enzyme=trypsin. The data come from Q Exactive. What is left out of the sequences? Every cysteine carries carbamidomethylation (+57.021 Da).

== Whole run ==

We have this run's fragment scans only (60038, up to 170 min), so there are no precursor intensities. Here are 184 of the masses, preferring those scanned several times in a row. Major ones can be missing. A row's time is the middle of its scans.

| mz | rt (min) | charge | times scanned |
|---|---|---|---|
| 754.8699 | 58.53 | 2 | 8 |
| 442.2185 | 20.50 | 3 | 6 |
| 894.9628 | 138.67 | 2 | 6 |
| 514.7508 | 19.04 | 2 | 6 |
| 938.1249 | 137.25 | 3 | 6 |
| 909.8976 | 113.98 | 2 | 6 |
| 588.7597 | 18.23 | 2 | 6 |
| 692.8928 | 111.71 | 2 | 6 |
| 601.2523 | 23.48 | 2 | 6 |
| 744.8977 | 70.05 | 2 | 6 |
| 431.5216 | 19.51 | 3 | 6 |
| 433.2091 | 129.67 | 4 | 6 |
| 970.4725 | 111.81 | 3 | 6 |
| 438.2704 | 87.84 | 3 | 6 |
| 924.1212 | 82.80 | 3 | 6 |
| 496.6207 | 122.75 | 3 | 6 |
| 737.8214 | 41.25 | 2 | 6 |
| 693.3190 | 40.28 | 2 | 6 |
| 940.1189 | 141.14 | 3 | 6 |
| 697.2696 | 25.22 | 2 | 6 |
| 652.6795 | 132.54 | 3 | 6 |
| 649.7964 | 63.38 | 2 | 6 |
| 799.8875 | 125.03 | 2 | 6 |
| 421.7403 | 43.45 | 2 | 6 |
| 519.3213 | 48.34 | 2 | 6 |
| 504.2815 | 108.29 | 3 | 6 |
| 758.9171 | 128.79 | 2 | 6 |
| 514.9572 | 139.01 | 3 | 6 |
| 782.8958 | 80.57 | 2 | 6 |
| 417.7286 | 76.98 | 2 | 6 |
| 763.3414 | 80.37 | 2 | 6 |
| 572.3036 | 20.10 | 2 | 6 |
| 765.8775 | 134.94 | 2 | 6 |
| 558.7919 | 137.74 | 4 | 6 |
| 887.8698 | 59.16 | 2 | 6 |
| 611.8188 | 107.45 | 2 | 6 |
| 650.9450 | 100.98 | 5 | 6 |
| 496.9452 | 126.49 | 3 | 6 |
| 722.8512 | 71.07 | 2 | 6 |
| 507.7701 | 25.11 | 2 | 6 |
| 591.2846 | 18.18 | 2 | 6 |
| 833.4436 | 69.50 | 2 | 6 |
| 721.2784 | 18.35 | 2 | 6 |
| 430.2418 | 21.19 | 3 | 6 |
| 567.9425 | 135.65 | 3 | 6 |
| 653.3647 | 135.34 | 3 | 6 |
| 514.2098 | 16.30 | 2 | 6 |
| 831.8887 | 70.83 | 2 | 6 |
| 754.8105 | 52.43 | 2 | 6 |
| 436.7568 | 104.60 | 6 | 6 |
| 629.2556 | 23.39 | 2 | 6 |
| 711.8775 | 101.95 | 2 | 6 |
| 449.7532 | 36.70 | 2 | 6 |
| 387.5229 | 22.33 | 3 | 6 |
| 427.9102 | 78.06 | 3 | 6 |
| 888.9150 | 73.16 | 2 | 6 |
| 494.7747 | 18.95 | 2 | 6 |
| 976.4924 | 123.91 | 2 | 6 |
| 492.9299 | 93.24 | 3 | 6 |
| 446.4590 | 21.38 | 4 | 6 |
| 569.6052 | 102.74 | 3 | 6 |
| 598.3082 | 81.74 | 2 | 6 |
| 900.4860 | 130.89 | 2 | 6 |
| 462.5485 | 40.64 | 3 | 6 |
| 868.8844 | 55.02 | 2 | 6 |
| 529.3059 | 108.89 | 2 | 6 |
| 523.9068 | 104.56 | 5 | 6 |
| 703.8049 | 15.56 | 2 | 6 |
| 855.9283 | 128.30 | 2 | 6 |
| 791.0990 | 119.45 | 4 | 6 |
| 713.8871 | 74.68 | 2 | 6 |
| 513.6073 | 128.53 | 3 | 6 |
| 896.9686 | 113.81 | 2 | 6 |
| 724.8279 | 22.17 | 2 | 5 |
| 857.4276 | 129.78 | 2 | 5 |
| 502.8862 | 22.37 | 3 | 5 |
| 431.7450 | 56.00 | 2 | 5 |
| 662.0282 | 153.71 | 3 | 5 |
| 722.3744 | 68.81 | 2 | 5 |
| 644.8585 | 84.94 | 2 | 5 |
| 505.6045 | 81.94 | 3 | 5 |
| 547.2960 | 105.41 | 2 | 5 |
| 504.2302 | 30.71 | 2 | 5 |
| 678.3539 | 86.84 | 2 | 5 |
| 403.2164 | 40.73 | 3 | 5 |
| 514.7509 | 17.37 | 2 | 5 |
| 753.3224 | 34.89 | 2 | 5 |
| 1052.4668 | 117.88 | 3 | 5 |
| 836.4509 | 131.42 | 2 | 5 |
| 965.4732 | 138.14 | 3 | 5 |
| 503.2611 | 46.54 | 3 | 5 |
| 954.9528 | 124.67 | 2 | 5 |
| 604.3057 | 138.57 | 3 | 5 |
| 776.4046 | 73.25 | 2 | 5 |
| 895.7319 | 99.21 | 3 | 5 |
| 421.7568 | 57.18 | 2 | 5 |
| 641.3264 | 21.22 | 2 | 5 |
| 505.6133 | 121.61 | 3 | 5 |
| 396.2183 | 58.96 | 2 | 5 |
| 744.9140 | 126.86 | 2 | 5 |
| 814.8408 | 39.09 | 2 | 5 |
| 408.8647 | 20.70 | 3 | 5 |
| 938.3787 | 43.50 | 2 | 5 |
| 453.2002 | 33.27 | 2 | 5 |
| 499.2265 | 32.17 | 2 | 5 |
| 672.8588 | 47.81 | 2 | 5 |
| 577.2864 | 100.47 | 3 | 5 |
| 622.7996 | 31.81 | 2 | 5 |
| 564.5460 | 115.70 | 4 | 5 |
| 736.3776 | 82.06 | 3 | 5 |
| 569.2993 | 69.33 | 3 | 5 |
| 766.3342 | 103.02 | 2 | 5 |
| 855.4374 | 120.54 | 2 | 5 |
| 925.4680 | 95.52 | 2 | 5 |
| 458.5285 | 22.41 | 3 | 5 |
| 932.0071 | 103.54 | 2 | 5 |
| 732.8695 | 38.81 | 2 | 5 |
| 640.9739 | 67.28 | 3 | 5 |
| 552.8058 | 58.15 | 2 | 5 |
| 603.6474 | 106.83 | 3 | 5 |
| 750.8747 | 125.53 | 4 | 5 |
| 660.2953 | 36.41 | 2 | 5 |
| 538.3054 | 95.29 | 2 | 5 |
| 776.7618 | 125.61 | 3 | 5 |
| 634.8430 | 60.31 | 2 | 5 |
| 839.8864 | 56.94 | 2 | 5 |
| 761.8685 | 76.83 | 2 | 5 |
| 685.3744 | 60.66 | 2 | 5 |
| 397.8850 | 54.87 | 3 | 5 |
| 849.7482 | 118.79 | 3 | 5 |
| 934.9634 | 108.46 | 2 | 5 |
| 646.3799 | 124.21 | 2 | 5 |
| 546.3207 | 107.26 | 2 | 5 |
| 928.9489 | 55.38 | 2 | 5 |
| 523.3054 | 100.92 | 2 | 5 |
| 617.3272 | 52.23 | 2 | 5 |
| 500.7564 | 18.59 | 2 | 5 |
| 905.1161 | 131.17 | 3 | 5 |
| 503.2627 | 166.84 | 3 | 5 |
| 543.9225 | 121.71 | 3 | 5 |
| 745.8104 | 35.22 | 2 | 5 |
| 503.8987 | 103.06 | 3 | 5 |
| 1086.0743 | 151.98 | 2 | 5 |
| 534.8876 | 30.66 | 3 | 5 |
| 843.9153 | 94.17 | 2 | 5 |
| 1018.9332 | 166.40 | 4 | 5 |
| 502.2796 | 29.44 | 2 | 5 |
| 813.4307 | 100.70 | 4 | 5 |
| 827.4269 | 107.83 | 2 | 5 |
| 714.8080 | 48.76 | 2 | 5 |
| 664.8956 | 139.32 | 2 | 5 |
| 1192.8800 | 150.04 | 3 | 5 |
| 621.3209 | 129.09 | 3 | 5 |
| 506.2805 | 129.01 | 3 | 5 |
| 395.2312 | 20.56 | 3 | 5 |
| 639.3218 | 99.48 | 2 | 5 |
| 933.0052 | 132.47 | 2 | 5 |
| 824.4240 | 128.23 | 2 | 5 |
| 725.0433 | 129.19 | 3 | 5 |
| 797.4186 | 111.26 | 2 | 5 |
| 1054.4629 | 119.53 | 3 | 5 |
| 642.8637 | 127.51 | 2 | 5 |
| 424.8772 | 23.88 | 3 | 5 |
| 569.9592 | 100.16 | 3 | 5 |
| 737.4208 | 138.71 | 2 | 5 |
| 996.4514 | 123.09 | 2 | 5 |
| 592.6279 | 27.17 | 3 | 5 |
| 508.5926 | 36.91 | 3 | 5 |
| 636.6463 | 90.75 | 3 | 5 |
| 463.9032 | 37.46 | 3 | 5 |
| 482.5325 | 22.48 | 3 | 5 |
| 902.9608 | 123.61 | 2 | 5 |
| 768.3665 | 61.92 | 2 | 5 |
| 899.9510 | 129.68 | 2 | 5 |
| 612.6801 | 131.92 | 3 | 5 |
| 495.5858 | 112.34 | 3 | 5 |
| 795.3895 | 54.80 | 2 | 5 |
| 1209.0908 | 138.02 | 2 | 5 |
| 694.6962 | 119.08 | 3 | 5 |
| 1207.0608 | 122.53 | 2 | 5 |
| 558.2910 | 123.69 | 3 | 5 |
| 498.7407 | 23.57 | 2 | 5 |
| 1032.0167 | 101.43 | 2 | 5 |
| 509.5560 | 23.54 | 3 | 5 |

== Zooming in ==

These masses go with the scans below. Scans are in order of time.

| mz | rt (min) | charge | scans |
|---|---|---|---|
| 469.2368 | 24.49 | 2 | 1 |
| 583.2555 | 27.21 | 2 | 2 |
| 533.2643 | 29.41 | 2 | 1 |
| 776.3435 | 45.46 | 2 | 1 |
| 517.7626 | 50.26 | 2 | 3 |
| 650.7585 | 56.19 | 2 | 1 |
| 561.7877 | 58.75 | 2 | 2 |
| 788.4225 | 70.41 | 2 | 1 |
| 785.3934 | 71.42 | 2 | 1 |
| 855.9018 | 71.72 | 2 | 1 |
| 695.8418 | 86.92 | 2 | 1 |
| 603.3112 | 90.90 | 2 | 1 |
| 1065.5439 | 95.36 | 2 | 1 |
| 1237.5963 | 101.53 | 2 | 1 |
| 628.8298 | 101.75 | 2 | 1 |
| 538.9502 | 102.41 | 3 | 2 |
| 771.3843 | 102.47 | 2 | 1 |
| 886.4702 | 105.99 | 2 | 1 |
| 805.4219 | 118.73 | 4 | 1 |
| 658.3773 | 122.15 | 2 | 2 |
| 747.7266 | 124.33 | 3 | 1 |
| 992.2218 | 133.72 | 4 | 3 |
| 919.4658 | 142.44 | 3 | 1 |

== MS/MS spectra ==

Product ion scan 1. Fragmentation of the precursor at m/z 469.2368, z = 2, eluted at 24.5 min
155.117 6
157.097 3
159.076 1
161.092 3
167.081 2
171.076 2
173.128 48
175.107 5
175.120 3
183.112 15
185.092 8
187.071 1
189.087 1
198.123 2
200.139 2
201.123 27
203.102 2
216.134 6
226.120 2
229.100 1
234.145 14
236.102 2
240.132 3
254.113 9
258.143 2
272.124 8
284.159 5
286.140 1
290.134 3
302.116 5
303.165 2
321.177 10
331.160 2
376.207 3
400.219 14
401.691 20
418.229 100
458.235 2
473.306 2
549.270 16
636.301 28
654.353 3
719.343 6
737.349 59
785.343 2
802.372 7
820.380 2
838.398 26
Candidate peptides:
  VTTSMPSSK (99%)
Peak assignments: 418.229 -> y4+; 737.349 -> y7+; 173.128 -> a2+; 636.301 -> y6+; 201.123 -> b2+; 838.398 -> y8+; 549.270 -> y5+; 183.112 -> b2-H2O+; 234.145 -> y2+; 400.219 -> y4-H2O+; 321.177 -> y3+; 254.113 -> int PSS-H2O; 185.092 -> int PS; 272.124 -> int PSS; 216.134 -> y2-H2O+; 719.343 -> y7-H2O+; 175.107 -> int TT-CO; 284.159 -> b3-H2O+; 290.134 -> int TTS; 157.097 -> int PS-CO; 161.092 -> int TS-CO; 203.102 -> int TT; 171.076 -> int TS-H2O; 167.081 -> int PS-H2O; 820.380 -> y8-H2O+; 303.165 -> y3-H2O+; 229.100 -> int MP; 189.087 -> int TS

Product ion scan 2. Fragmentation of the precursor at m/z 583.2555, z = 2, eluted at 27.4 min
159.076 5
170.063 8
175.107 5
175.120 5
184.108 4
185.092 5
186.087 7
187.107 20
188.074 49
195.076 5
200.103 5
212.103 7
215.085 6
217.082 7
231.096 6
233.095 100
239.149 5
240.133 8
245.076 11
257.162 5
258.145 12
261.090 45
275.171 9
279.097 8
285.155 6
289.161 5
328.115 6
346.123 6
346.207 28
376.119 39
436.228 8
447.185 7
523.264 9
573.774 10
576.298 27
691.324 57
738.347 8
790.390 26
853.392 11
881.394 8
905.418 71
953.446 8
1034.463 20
Candidate peptides:
  MEDVDTEAQK (99%)
Peak assignments: 233.095 -> a2+; 905.418 -> y8+; 691.324 -> y6+; 261.090 -> b2+; 376.119 -> b3+; 346.207 -> y3+; 576.298 -> y5+; 790.390 -> y7+; 1034.463 -> y9+; 258.145 -> y2-NH3+; 245.076 -> int ED; 275.171 -> y2+; 217.082 -> int DT; 328.115 -> int DTE-H2O; 346.123 -> int DTE; 231.096 -> int TE; 200.103 -> int AQ; 257.162 -> y2-H2O+

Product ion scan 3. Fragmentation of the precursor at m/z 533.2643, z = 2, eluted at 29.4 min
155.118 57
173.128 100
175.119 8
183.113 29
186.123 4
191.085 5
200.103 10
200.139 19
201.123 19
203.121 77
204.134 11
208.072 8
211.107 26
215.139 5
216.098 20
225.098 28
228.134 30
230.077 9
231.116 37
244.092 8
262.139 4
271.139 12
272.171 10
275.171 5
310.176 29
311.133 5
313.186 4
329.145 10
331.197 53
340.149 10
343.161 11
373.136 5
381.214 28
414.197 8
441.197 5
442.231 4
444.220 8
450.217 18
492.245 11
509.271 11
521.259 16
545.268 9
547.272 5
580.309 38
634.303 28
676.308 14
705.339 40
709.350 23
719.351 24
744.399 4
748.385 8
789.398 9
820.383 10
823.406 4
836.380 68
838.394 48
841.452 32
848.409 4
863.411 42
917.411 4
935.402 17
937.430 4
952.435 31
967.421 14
Candidate peptides:
  LNEEAQAYK (99%)
Peak assignments: 838.394 -> y7+; 580.309 -> y5+; 952.435 -> y8+; 228.134 -> b2+; 310.176 -> y2+; 381.214 -> y3+; 211.107 -> b2-NH3+; 709.350 -> y6+; 200.139 -> a2+; 935.402 -> y8-NH3+; 271.139 -> int AQA; 509.271 -> y4+; 492.245 -> y4-NH3+; 820.383 -> y7-H2O+; 340.149 -> b3-NH3+; 329.145 -> int EAQ; 311.133 -> int EAQ-H2O; 373.136 -> int NEE

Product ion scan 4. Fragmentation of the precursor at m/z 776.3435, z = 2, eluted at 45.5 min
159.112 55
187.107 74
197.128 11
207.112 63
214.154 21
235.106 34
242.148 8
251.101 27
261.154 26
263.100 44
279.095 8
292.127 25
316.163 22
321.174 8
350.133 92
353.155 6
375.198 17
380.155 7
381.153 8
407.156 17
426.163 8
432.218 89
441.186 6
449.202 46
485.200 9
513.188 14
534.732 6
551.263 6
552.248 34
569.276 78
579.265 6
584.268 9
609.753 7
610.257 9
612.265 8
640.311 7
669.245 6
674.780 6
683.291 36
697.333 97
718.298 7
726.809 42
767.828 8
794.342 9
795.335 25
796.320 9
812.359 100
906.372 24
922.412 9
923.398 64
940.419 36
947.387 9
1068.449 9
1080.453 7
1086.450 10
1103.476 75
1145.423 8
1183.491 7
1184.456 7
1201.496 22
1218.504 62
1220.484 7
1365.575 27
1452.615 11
Candidate peptides:
  VSFDYQDGAHGNNK (99%)
Peak assignments: 812.359 -> y8+; 697.333 -> y7+; 350.133 -> int SFD; 432.218 -> y4+; 569.276 -> y5+; 1103.476 -> y10+; 187.107 -> b2+; 923.398 -> y9-NH3+; 207.112 -> int SF-CO; 1218.504 -> y11+; 159.112 -> a2+; 449.202 -> b4+; 263.100 -> int FD; 726.809 -> y13++; 940.419 -> y9+; 683.291 -> y12++; 235.106 -> int SF; 552.248 -> y10++; 1365.575 -> y12+; 251.101 -> int DY-CO; 261.154 -> y2+; 292.127 -> int YQ; 795.335 -> y8-NH3+; 1201.496 -> y11-NH3+; 316.163 -> b3-H2O+; 407.156 -> int DYQ; 375.198 -> y3+; 1452.615 -> y13+; 1086.450 -> y10-NH3+; 584.268 -> a5+; 922.412 -> y9-H2O+; 610.257 -> y11++ M+1; 794.342 -> y8-H2O+; 767.828 -> prec-NH3++; 279.095 -> int DY; 426.163 -> int FDY; 612.265 -> b5+; 718.298 -> y13-NH3++; 609.753 -> y11++; 640.311 -> y6+; 674.780 -> y12-NH3++

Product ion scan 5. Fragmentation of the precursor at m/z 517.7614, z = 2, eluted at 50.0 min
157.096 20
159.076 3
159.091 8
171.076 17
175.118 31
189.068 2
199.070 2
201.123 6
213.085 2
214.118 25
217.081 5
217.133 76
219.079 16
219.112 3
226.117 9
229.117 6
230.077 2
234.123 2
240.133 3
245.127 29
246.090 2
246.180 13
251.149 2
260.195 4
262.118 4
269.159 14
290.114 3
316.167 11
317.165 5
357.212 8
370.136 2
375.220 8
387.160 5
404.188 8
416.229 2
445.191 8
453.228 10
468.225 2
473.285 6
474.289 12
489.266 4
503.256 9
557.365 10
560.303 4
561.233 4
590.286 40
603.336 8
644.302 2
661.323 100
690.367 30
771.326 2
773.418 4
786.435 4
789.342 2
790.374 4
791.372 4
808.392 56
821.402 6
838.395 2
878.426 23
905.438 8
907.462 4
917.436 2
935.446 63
Candidate peptides:
  GAPFASVNDR at M+1 (90%)
Peak assignments: 661.323 -> y6+; 808.392 -> y7+; 590.286 -> y5+; 175.118 -> y1+; 316.167 -> int APF; 453.228 -> y8++; 226.117 -> b3+; 503.256 -> y4+; 905.438 -> y8+; 404.188 -> y3+; 387.160 -> y3-NH3+; 791.372 -> y7-NH3+; 790.374 -> y7-H2O+; 644.302 -> y6-NH3+

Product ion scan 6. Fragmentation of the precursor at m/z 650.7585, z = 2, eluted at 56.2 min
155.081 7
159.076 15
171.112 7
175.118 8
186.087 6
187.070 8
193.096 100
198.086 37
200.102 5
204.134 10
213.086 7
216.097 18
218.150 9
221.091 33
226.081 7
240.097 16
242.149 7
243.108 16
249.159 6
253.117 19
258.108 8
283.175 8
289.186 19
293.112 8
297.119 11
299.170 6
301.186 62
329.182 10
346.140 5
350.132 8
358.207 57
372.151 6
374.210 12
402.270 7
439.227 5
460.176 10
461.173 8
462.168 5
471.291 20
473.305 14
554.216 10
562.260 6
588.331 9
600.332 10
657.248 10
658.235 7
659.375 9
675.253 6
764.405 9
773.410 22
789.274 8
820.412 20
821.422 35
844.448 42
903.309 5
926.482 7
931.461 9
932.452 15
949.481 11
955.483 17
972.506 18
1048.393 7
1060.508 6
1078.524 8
Candidate peptides:
  ASGEDNTMNQFS (90%)
Peak assignments: 198.086 -> b3-H2O+; 253.117 -> y2+; 216.097 -> b3+; 159.076 -> b2+; 657.248 -> b7-H2O+; 789.274 -> b8-NH3+; 1048.393 -> b10+; 658.235 -> b7-NH3+; 675.253 -> b7+; 903.309 -> b9-NH3+

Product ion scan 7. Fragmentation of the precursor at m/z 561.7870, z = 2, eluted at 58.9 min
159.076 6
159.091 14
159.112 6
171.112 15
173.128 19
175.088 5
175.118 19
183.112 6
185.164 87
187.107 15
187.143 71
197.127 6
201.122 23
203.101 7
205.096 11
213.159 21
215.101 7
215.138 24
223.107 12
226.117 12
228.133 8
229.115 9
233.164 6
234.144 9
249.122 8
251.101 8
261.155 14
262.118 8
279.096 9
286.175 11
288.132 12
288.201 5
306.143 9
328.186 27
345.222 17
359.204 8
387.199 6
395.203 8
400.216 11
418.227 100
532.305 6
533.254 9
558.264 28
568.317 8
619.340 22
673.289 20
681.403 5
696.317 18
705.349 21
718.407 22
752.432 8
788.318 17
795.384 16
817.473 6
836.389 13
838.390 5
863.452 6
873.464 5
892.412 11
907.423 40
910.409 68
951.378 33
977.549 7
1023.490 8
Candidate peptides:
  TIAMGSTDGLR at M+1 (99%)
Peak assignments: 187.143 -> a2+; 907.423 -> y9+; 215.138 -> b2+; 705.349 -> y7+; 175.118 -> y1+; 345.222 -> y3+; 836.389 -> y8+; 286.175 -> b3+; 197.127 -> b2-H2O+; 288.201 -> y2+

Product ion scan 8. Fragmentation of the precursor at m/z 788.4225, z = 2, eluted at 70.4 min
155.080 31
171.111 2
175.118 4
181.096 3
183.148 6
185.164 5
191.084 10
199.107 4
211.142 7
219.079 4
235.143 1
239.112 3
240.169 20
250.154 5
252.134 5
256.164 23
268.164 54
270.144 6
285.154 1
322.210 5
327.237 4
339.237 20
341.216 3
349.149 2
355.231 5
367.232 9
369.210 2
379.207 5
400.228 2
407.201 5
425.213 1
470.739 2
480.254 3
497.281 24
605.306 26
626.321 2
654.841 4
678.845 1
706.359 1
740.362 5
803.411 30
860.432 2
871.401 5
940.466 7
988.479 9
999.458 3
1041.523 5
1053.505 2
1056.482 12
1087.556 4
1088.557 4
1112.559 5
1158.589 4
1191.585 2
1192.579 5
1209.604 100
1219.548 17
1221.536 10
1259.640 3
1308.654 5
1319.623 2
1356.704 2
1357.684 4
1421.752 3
Candidate peptides:
  GPIVPATHPNNVFGR (99%)
Peak assignments: 1209.604 -> y11+; 268.164 -> b3+; 155.080 -> b2+; 803.411 -> y7+; 605.306 -> y11++; 240.169 -> a3+; 339.237 -> a4+; 367.232 -> b4+; 940.466 -> y8+; 211.142 -> int PI; 183.148 -> int PI-CO; 270.144 -> int PAT; 1041.523 -> y9+; 250.154 -> b3-H2O+; 252.134 -> int PAT-H2O; 1192.579 -> y11-NH3+; 1112.559 -> y10+; 379.207 -> y3+; 407.201 -> int PATH; 654.841 -> y12++; 175.118 -> y1+; 1421.752 -> y13+; 239.112 -> int TH; 1191.585 -> y11-H2O+; 369.210 -> int VPAT; 470.739 -> y8++; 706.359 -> y6+; 425.213 -> int PNNV

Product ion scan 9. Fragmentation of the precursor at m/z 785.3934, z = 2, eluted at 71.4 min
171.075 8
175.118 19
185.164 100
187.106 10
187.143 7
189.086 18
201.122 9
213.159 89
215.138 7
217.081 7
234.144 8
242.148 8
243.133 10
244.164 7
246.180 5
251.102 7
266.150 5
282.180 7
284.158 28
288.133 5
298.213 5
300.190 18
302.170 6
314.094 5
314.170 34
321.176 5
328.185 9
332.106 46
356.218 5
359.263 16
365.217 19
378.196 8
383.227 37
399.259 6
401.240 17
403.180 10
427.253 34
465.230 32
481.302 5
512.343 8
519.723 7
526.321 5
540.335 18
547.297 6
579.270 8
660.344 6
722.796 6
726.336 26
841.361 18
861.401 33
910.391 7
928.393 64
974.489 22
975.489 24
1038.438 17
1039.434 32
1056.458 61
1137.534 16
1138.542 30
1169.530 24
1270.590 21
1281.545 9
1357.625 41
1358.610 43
Candidate peptides:
  VLSTIQSDFNSGSSK (99%)
Peak assignments: 185.164 -> a2+; 213.159 -> b2+; 928.393 -> y9+; 1056.458 -> y10+; 1357.625 -> y13+; 383.227 -> b4-H2O+; 1039.434 -> y10-NH3+; 465.230 -> y5+; 284.158 -> int LST-H2O; 726.336 -> y7+; 975.489 -> b9-NH3+ M+1; 1169.530 -> y11+; 974.489 -> b9-NH3+; 1270.590 -> y12+; 189.086 -> int ST; 841.361 -> y8+; 300.190 -> b3+; 401.240 -> b4+; 1038.438 -> y10-H2O+; 201.122 -> int LS; 234.144 -> y2+; 579.270 -> y6+; 171.075 -> int ST-H2O; 242.148 -> int IQ; 378.196 -> y4+; 282.180 -> b3-H2O+; 215.138 -> int TI; 910.391 -> y9-H2O+; 187.143 -> int TI-CO; 519.723 -> y10-H2O++; 302.170 -> int LST; 321.176 -> y3+

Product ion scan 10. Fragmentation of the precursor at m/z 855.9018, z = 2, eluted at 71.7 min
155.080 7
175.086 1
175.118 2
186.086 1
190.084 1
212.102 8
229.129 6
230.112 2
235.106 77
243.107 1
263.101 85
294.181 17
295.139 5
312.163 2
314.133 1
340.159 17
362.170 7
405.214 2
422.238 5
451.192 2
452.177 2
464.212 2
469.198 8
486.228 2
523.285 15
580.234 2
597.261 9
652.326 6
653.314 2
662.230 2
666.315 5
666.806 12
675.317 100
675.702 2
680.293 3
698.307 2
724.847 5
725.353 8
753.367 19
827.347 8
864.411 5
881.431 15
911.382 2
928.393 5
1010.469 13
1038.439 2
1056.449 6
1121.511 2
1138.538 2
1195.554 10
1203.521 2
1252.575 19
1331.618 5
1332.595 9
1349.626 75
Candidate peptides:
  DFVPGGQEQTETQFK (99%)
Peak assignments: 675.317 -> y12++; 263.101 -> b2+; 235.106 -> a2+; 1349.626 -> y12+; 1252.575 -> y11+; 753.367 -> y6+; 294.181 -> y2+; 340.159 -> int PGGQ; 523.285 -> y4+; 881.431 -> y7+; 1010.469 -> y8+; 666.806 -> y12-NH3++; 1195.554 -> y10+; 1332.595 -> y12-NH3+; 597.261 -> int PGGQEQ; 469.198 -> int PGGQE; 725.353 -> y13++ M+1; 212.102 -> int PGG; 362.170 -> b3+; 155.080 -> int PG; 652.326 -> y5+; 666.315 -> y12-H2O++; 864.411 -> y7-NH3+; 422.238 -> y3+; 1331.618 -> y12-H2O+; 724.847 -> y13++; 405.214 -> y3-NH3+; 1121.511 -> y9-NH3+; 1138.538 -> y9+; 230.112 -> int QT; 186.086 -> int GQ; 243.107 -> int GGQ

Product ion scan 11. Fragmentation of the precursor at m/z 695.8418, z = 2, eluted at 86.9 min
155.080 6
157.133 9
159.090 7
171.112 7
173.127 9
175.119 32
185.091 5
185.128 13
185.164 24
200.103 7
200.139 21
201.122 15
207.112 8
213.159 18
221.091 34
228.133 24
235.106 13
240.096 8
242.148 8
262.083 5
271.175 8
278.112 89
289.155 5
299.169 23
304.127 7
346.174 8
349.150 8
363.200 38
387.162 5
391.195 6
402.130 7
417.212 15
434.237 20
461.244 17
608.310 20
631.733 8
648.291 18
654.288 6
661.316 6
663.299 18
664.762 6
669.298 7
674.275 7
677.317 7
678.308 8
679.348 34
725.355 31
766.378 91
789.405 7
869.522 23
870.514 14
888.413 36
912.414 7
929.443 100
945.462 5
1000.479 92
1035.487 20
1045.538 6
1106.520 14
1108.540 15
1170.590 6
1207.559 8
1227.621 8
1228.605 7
Candidate peptides:
  YGGLAYSAFAQSR (99%)
Peak assignments: 929.443 -> y8+; 1000.479 -> y9+; 766.378 -> y7+; 278.112 -> b3+; 363.200 -> a4+; 679.348 -> y6+; 221.091 -> b2+; 175.119 -> y1+; 228.133 -> int GGL; 299.169 -> int GGLA; 608.310 -> y5+; 461.244 -> y4+; 185.128 -> int LA; 235.106 -> int AY; 157.133 -> int LA-CO; 207.112 -> int AY-CO; 242.148 -> int GLA; 200.103 -> int AQ; 912.414 -> b9-H2O+; 171.112 -> int GL; 1170.590 -> y11+; 391.195 -> b4+

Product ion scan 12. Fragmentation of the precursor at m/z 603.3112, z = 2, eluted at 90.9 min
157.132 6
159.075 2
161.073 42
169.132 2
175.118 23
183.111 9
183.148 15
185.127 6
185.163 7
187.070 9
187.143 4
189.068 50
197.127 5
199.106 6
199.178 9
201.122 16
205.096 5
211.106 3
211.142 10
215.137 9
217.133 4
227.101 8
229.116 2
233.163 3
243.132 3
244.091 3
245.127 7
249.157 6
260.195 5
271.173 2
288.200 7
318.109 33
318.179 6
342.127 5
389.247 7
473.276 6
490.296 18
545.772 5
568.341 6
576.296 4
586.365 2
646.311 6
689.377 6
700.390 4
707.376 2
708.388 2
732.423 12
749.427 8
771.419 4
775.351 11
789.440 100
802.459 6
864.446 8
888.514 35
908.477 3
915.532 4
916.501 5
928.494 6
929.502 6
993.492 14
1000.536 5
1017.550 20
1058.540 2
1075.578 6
Candidate peptides:
  GMEVGELTTLR (99%)
Peak assignments: 789.440 -> y7+; 189.068 -> b2+; 161.073 -> a2+; 888.514 -> y8+; 318.109 -> b3+; 175.118 -> y1+; 1017.550 -> y9+; 490.296 -> y4+; 201.122 -> int EV-CO; 732.423 -> y6+; 187.070 -> int GE; 215.137 -> int LT; 288.200 -> y2+; 389.247 -> y3+; 197.127 -> int LT-H2O; 187.143 -> int LT-CO; 243.132 -> int EL; 211.106 -> int EV-H2O; 229.116 -> int EV; 159.075 -> int GE-CO; 271.173 -> y2-NH3+

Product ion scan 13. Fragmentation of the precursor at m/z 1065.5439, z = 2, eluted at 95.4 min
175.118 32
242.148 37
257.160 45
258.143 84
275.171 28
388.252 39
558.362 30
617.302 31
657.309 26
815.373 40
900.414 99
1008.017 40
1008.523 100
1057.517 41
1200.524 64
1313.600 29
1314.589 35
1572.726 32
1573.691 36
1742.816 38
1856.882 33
Candidate peptides:
  DTRPFPADQGDLSTAGLLQK (90%)
Peak assignments: 900.414 -> b8+; 258.143 -> y2-NH3+; 1200.524 -> b11+; 257.160 -> y2-H2O+; 815.373 -> b16++; 1008.017 -> y19++; 388.252 -> y3+; 1742.816 -> b17+; 242.148 -> int LQ; 1572.726 -> b15+; 617.302 -> b5+; 558.362 -> y5+; 1313.600 -> b12+; 275.171 -> y2+; 657.309 -> b12++

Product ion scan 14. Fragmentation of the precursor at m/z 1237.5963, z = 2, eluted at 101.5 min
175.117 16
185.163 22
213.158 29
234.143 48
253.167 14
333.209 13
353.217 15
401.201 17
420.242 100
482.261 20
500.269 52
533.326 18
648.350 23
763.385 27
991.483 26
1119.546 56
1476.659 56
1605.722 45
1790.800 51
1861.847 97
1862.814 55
Candidate peptides:
  VLESAIANAENNEGADIDDLSVSK (99%)
Peak assignments: 420.242 -> y4+; 1861.847 -> y18+; 1119.546 -> y11+; 1476.659 -> y14+; 500.269 -> b5+; 1790.800 -> y17+; 234.143 -> y2+; 1605.722 -> y15+; 213.158 -> b2+; 763.385 -> y7+; 991.483 -> y9+; 648.350 -> y6+; 185.163 -> a2+; 482.261 -> b5-H2O+; 533.326 -> y5+; 401.201 -> int LESA; 333.209 -> y3+

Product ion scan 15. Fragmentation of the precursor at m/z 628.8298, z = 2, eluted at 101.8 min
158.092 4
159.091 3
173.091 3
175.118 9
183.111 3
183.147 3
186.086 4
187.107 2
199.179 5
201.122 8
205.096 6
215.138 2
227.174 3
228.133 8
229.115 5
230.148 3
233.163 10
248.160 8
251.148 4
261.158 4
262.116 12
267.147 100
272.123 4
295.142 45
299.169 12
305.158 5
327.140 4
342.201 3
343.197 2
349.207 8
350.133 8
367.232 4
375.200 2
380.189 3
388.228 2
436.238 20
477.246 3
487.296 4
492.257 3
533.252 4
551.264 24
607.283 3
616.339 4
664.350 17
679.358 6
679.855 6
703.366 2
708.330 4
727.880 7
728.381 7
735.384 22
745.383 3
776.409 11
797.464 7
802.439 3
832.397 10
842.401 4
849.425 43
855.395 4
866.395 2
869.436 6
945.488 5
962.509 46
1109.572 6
Candidate peptides:
  FFLNAIDSTTK (99%)
Peak assignments: 267.147 -> a2+; 962.509 -> y9+; 295.142 -> b2+; 849.425 -> y8+; 551.264 -> y5+; 735.384 -> y7+; 436.238 -> y4+; 664.350 -> y6+; 299.169 -> int LNA; 233.163 -> int FL-CO; 832.397 -> y8-NH3+; 228.133 -> int LN; 201.122 -> int ID-CO; 349.207 -> y3+; 248.160 -> y2+; 1109.572 -> y10+; 229.115 -> int ID; 945.488 -> y9-NH3+; 261.158 -> int FL; 186.086 -> int NA; 158.092 -> int NA-CO; 533.252 -> y5-H2O+; 230.148 -> y2-H2O+; 375.200 -> int FLN

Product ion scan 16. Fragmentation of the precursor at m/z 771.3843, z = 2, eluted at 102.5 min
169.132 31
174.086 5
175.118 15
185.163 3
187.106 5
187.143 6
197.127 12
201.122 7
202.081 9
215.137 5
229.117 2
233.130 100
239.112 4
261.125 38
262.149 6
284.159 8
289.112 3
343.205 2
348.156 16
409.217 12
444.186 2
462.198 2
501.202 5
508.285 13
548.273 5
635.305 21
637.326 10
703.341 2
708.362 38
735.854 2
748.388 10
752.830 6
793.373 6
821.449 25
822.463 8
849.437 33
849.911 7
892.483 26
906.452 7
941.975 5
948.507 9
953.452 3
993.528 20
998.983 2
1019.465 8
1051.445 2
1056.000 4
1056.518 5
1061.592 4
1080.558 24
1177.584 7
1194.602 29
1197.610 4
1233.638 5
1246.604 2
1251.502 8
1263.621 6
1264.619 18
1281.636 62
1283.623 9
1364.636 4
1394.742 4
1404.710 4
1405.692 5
Candidate peptides:
  M(ox)ISNSTAIAEVFSR (99%)
Peak assignments: 233.130 -> a2+; 1281.636 -> y12+; 708.362 -> y6+; 261.125 -> b2+; 1194.602 -> y11+; 892.483 -> y8+; 821.449 -> y7+; 1080.558 -> y10+; 993.528 -> y9+; 1264.619 -> y12-NH3+; 348.156 -> b3+; 175.118 -> y1+; 508.285 -> y4+; 197.127 -> b2-CH4SO+; 409.217 -> y3+; 637.326 -> y5+; 202.081 -> int SN; 284.159 -> b3-CH4SO+; 201.122 -> int IS; 1177.584 -> y11-NH3+; 262.149 -> y2+; 1263.621 -> y12-H2O+; 174.086 -> int SN-CO; 289.112 -> int SNS; 444.186 -> b4-H2O+; 462.198 -> b4+; 229.117 -> int EV

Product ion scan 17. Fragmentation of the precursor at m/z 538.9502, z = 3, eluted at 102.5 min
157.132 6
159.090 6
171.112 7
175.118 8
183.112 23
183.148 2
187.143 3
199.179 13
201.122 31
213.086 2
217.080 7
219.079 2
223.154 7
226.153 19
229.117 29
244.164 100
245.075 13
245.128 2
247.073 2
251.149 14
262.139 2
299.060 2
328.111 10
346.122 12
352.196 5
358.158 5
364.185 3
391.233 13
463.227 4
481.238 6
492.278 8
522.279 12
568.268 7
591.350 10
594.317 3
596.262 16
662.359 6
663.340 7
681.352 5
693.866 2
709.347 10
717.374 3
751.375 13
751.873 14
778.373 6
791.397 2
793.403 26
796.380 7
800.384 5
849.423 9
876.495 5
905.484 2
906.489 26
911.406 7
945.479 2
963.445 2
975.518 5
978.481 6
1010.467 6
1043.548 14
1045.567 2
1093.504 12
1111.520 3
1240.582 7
Candidate peptides:
  LDETLHLSDVTFPK (99%)
Peak assignments: 244.164 -> y2+; 201.122 -> a2+; 229.117 -> b2+; 906.489 -> y8+; 793.403 -> y7+; 226.153 -> y2-H2O+; 251.149 -> int LH; 1043.548 -> y9+; 751.873 -> y13++ M+1; 391.233 -> y3+; 245.075 -> int DE; 751.375 -> y13++; 346.122 -> int DET; 522.279 -> y9++; 328.111 -> int DET-H2O; 591.350 -> y5+; 709.347 -> b6+; 492.278 -> y4+; 217.080 -> int DE-CO; 223.154 -> int LH-CO; 481.238 -> int ETLH; 358.158 -> b3+; 352.196 -> int TLH; 681.352 -> a6+; 245.128 -> int FP; 693.866 -> y12++

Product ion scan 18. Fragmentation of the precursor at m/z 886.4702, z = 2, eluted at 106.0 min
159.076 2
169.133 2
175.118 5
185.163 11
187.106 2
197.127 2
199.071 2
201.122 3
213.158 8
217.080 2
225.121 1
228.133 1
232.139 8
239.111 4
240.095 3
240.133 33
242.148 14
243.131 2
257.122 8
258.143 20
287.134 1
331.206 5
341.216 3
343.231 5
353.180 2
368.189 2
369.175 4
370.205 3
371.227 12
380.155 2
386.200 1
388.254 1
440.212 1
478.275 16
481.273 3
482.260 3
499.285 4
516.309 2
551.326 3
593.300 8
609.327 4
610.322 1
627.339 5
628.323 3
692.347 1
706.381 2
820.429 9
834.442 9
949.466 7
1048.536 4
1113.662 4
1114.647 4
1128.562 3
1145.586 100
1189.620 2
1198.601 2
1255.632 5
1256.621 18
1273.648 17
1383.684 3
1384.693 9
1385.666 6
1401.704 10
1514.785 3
Candidate peptides:
  ASVLQQPVENIDFVGR (99%)
Peak assignments: 1145.586 -> y10+; 240.133 -> b3-H2O+; 258.143 -> b3+; 1256.621 -> y11-NH3+; 1273.648 -> y11+; 478.275 -> y4+; 242.148 -> int LQ; 371.227 -> b4+; 185.163 -> int VL-CO; 1401.704 -> y12+; 820.429 -> y7+; 232.139 -> y2+; 213.158 -> int VL; 257.122 -> int QQ; 593.300 -> y5+; 949.466 -> y8+; 175.118 -> y1+; 331.206 -> y3+; 1255.632 -> y11-H2O+; 343.231 -> a4+; 627.339 -> b6+; 499.285 -> b5+; 609.327 -> b6-H2O+; 1048.536 -> y9+; 370.205 -> int LQQ; 481.273 -> b5-H2O+; 1128.562 -> y10-NH3+; 1514.785 -> y13+; 628.323 -> y11-H2O++; 1383.684 -> y12-H2O+; 482.260 -> b5-NH3+; 341.216 -> int VLQ; 169.133 -> int PV-CO; 187.106 -> int SV; 197.127 -> int PV; 706.381 -> y6+; 159.076 -> b2+; 610.322 -> b6-NH3+; 692.347 -> y12-H2O++; 228.133 -> int NI; 440.212 -> int PVEN

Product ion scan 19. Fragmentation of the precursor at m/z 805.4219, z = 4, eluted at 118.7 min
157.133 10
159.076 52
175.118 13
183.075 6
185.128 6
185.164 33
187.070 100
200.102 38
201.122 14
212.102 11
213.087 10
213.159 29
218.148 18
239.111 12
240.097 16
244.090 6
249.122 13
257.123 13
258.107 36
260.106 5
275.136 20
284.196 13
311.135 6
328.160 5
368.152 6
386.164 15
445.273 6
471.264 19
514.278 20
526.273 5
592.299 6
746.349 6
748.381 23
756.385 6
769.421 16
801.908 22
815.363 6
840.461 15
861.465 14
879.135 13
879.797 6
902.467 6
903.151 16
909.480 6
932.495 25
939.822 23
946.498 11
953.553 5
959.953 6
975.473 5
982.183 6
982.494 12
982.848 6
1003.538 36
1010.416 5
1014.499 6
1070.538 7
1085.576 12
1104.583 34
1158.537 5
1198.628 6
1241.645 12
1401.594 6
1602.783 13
Candidate peptides:
  DAAQQAGIFHHLITLPTYHTAALSTDNLAK (90%)
Peak assignments: 187.070 -> b2+; 159.076 -> a2+; 200.102 -> int AQ; 258.107 -> b3+; 1003.538 -> y10+; 1104.583 -> y11+; 932.495 -> y9+; 748.381 -> y7+; 801.908 -> y15++; 218.148 -> y2+; 240.097 -> b3-H2O+; 386.164 -> b4+; 201.122 -> y2-NH3+; 861.465 -> y8+; 257.123 -> int QQ; 1602.783 -> y15+; 1241.645 -> y12+; 239.111 -> int HT; 157.133 -> int AL-CO; 445.273 -> y4+; 902.467 -> y25+++; 185.128 -> int AL; 368.152 -> b4-H2O+; 1158.537 -> b11-H2O+; 328.160 -> int AQQ

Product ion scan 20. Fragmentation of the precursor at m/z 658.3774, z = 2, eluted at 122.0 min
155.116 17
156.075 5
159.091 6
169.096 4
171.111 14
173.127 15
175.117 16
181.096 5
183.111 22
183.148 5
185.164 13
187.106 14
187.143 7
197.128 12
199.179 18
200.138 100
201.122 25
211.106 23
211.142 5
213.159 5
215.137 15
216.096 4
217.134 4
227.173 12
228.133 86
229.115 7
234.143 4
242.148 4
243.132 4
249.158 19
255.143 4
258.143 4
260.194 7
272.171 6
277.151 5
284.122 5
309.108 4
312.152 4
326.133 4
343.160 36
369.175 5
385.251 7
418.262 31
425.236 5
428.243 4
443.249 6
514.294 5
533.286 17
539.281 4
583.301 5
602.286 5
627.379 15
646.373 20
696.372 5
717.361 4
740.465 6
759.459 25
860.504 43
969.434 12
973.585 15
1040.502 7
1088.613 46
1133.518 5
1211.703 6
Candidate peptides:
  NLDITLLDGTIK (99%)
Peak assignments: 200.138 -> a2+; 228.133 -> b2+; 1088.613 -> y10+; 860.504 -> y8+; 343.160 -> b3+; 418.262 -> y4+; 201.122 -> int LD-CO; 759.459 -> y7+; 211.106 -> b2-NH3+; 646.373 -> y6+; 199.179 -> int LL-CO; 533.286 -> y5+; 215.137 -> int IT; 973.585 -> y9+; 197.128 -> int IT-H2O; 227.173 -> int LL; 187.143 -> int IT-CO; 260.194 -> y2+; 229.115 -> int LD; 443.249 -> int LDIT; 539.281 -> b5-H2O+; 326.133 -> b3-NH3+

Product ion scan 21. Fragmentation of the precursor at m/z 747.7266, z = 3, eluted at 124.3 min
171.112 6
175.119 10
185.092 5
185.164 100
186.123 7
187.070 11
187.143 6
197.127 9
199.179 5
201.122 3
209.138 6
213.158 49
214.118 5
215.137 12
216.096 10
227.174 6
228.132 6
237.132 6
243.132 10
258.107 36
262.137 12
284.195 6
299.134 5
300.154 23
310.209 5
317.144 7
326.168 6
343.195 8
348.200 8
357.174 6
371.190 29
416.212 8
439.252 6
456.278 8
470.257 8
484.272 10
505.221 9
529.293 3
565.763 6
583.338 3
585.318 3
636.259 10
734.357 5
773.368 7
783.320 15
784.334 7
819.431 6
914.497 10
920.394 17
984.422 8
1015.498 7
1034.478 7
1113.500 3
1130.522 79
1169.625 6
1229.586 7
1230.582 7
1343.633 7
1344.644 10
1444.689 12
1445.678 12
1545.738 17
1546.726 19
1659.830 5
Candidate peptides:
  IVAGELLTTNVPIHFMNEDK (99%)
Peak assignments: 185.164 -> a2+; 1130.522 -> y9+; 213.158 -> b2+; 258.107 -> int AGE; 371.190 -> int AGEL; 300.154 -> int GEL; 1545.738 -> y13+; 920.394 -> y7+; 783.320 -> y6+; 215.137 -> int LT; 262.137 -> y2+; 1444.689 -> y12+; 187.070 -> int GE; 243.132 -> int EL; 636.259 -> y5+; 216.096 -> int TN; 1344.644 -> y11+ M+1; 505.221 -> y4+; 197.127 -> int VP; 470.257 -> b5+; 416.212 -> int TTNV; 348.200 -> int PIH; 1230.582 -> y10+ M+1; 317.144 -> int TTN; 1229.586 -> y10+; 1343.633 -> y11+; 186.123 -> int NV-CO; 773.368 -> y13++; 357.174 -> int VAGE; 227.174 -> int LL; 171.112 -> int VA; 284.195 -> b3+; 565.763 -> y9++; 187.143 -> int LT-CO; 228.132 -> int VAG; 299.134 -> int TTN-H2O; 214.118 -> int NV; 310.209 -> int VPI; 199.179 -> int LL-CO; 1113.500 -> y9-NH3+; 583.338 -> b6+

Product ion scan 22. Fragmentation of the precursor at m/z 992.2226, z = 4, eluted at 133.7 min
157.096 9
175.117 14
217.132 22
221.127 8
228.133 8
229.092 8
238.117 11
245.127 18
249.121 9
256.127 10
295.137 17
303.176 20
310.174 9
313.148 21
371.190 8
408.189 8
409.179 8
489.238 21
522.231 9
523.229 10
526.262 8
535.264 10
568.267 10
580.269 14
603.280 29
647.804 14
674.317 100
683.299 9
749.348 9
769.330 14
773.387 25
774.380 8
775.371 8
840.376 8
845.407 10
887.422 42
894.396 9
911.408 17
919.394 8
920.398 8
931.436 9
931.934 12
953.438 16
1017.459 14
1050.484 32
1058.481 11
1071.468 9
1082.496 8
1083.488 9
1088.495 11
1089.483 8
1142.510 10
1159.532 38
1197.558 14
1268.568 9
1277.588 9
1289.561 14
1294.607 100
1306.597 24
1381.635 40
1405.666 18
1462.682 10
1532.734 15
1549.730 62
Candidate peptides: not identified

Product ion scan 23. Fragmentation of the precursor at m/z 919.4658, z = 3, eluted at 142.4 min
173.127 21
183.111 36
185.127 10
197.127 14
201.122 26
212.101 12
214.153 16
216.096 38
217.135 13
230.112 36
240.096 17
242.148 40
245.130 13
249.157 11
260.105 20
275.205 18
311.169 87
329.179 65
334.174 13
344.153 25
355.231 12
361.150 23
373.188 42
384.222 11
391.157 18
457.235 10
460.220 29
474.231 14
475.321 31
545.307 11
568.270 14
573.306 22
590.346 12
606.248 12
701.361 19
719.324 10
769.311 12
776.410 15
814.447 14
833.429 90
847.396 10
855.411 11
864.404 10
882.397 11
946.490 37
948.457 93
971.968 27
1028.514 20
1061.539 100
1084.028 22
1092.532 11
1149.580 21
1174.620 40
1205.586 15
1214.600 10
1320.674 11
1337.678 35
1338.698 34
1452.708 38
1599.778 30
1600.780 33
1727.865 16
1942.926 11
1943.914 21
Candidate peptides:
  VTQMLQISQQFDYIIDGGEDSLKK (99%)
Peak assignments: 1061.539 -> y10+; 948.457 -> y9+; 833.429 -> y8+; 311.169 -> b3-H2O+; 329.179 -> b3+; 373.188 -> int QML; 1174.620 -> y11+; 242.148 -> int LQ; 1452.708 -> y13+; 216.096 -> int SQ; 230.112 -> int TQ; 183.111 -> b2-H2O+; 1337.678 -> y12+; 1600.780 -> y14+ M+1; 475.321 -> y4+; 1599.778 -> y14+; 460.220 -> b4+; 971.968 -> y17++; 201.122 -> b2+; 344.153 -> int SQQ; 361.150 -> int TQM; 1084.028 -> y19-NH3++; 573.306 -> b5+; 1943.914 -> y17+ M+1; 173.127 -> a2+; 1028.514 -> y18++; 260.105 -> int QM; 701.361 -> b6+; 275.205 -> y2+; 391.157 -> int QFD; 214.153 -> int LQ-CO; 1205.586 -> y21-H2O++; 776.410 -> y7+; 814.447 -> b7+; 217.135 -> int ML-CO; 245.130 -> int ML; 212.101 -> int TQ-H2O; 355.231 -> int LQI; 590.346 -> y5+; 855.411 -> y15-H2O++; 1092.532 -> y19++; 545.307 -> a5+; 1942.926 -> y17+; 1214.600 -> y21++; 457.235 -> int QISQ

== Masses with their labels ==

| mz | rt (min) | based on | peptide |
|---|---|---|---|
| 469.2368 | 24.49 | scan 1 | VTTSMPSSK |
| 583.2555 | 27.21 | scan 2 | MEDVDTEAQK |
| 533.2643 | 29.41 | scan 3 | LNEEAQAYK |
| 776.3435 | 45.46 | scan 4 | VSFDYQDGAHGNNK |
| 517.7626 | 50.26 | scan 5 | GAPFASVNDR at M+1 |
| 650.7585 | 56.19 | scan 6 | ASGEDNTMNQFS |
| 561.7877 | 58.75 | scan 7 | TIAMGSTDGLR at M+1 |
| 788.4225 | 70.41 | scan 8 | GPIVPATHPNNVFGR |
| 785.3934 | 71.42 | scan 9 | VLSTIQSDFNSGSSK |
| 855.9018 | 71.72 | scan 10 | DFVPGGQEQTETQFK |
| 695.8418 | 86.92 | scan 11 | YGGLAYSAFAQSR |
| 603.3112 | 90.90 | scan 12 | GMEVGELTTLR |
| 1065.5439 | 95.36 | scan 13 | DTRPFPADQGDLSTAGLLQK |
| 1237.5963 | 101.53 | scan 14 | VLESAIANAENNEGADIDDLSVSK |
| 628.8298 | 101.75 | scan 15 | FFLNAIDSTTK |
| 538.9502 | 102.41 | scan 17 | LDETLHLSDVTFPK |
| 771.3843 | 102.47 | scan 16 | M(ox)ISNSTAIAEVFSR |
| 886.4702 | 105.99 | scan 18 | ASVLQQPVENIDFVGR |
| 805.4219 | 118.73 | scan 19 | DAAQQAGIFHHLITLPTYHTAALSTDNLAK |
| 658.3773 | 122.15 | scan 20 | NLDITLLDGTIK |
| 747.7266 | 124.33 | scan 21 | IVAGELLTTNVPIHFMNEDK |
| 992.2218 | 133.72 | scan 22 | unknown |
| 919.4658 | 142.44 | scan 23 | VTQMLQISQQFDYIIDGGEDSLKK |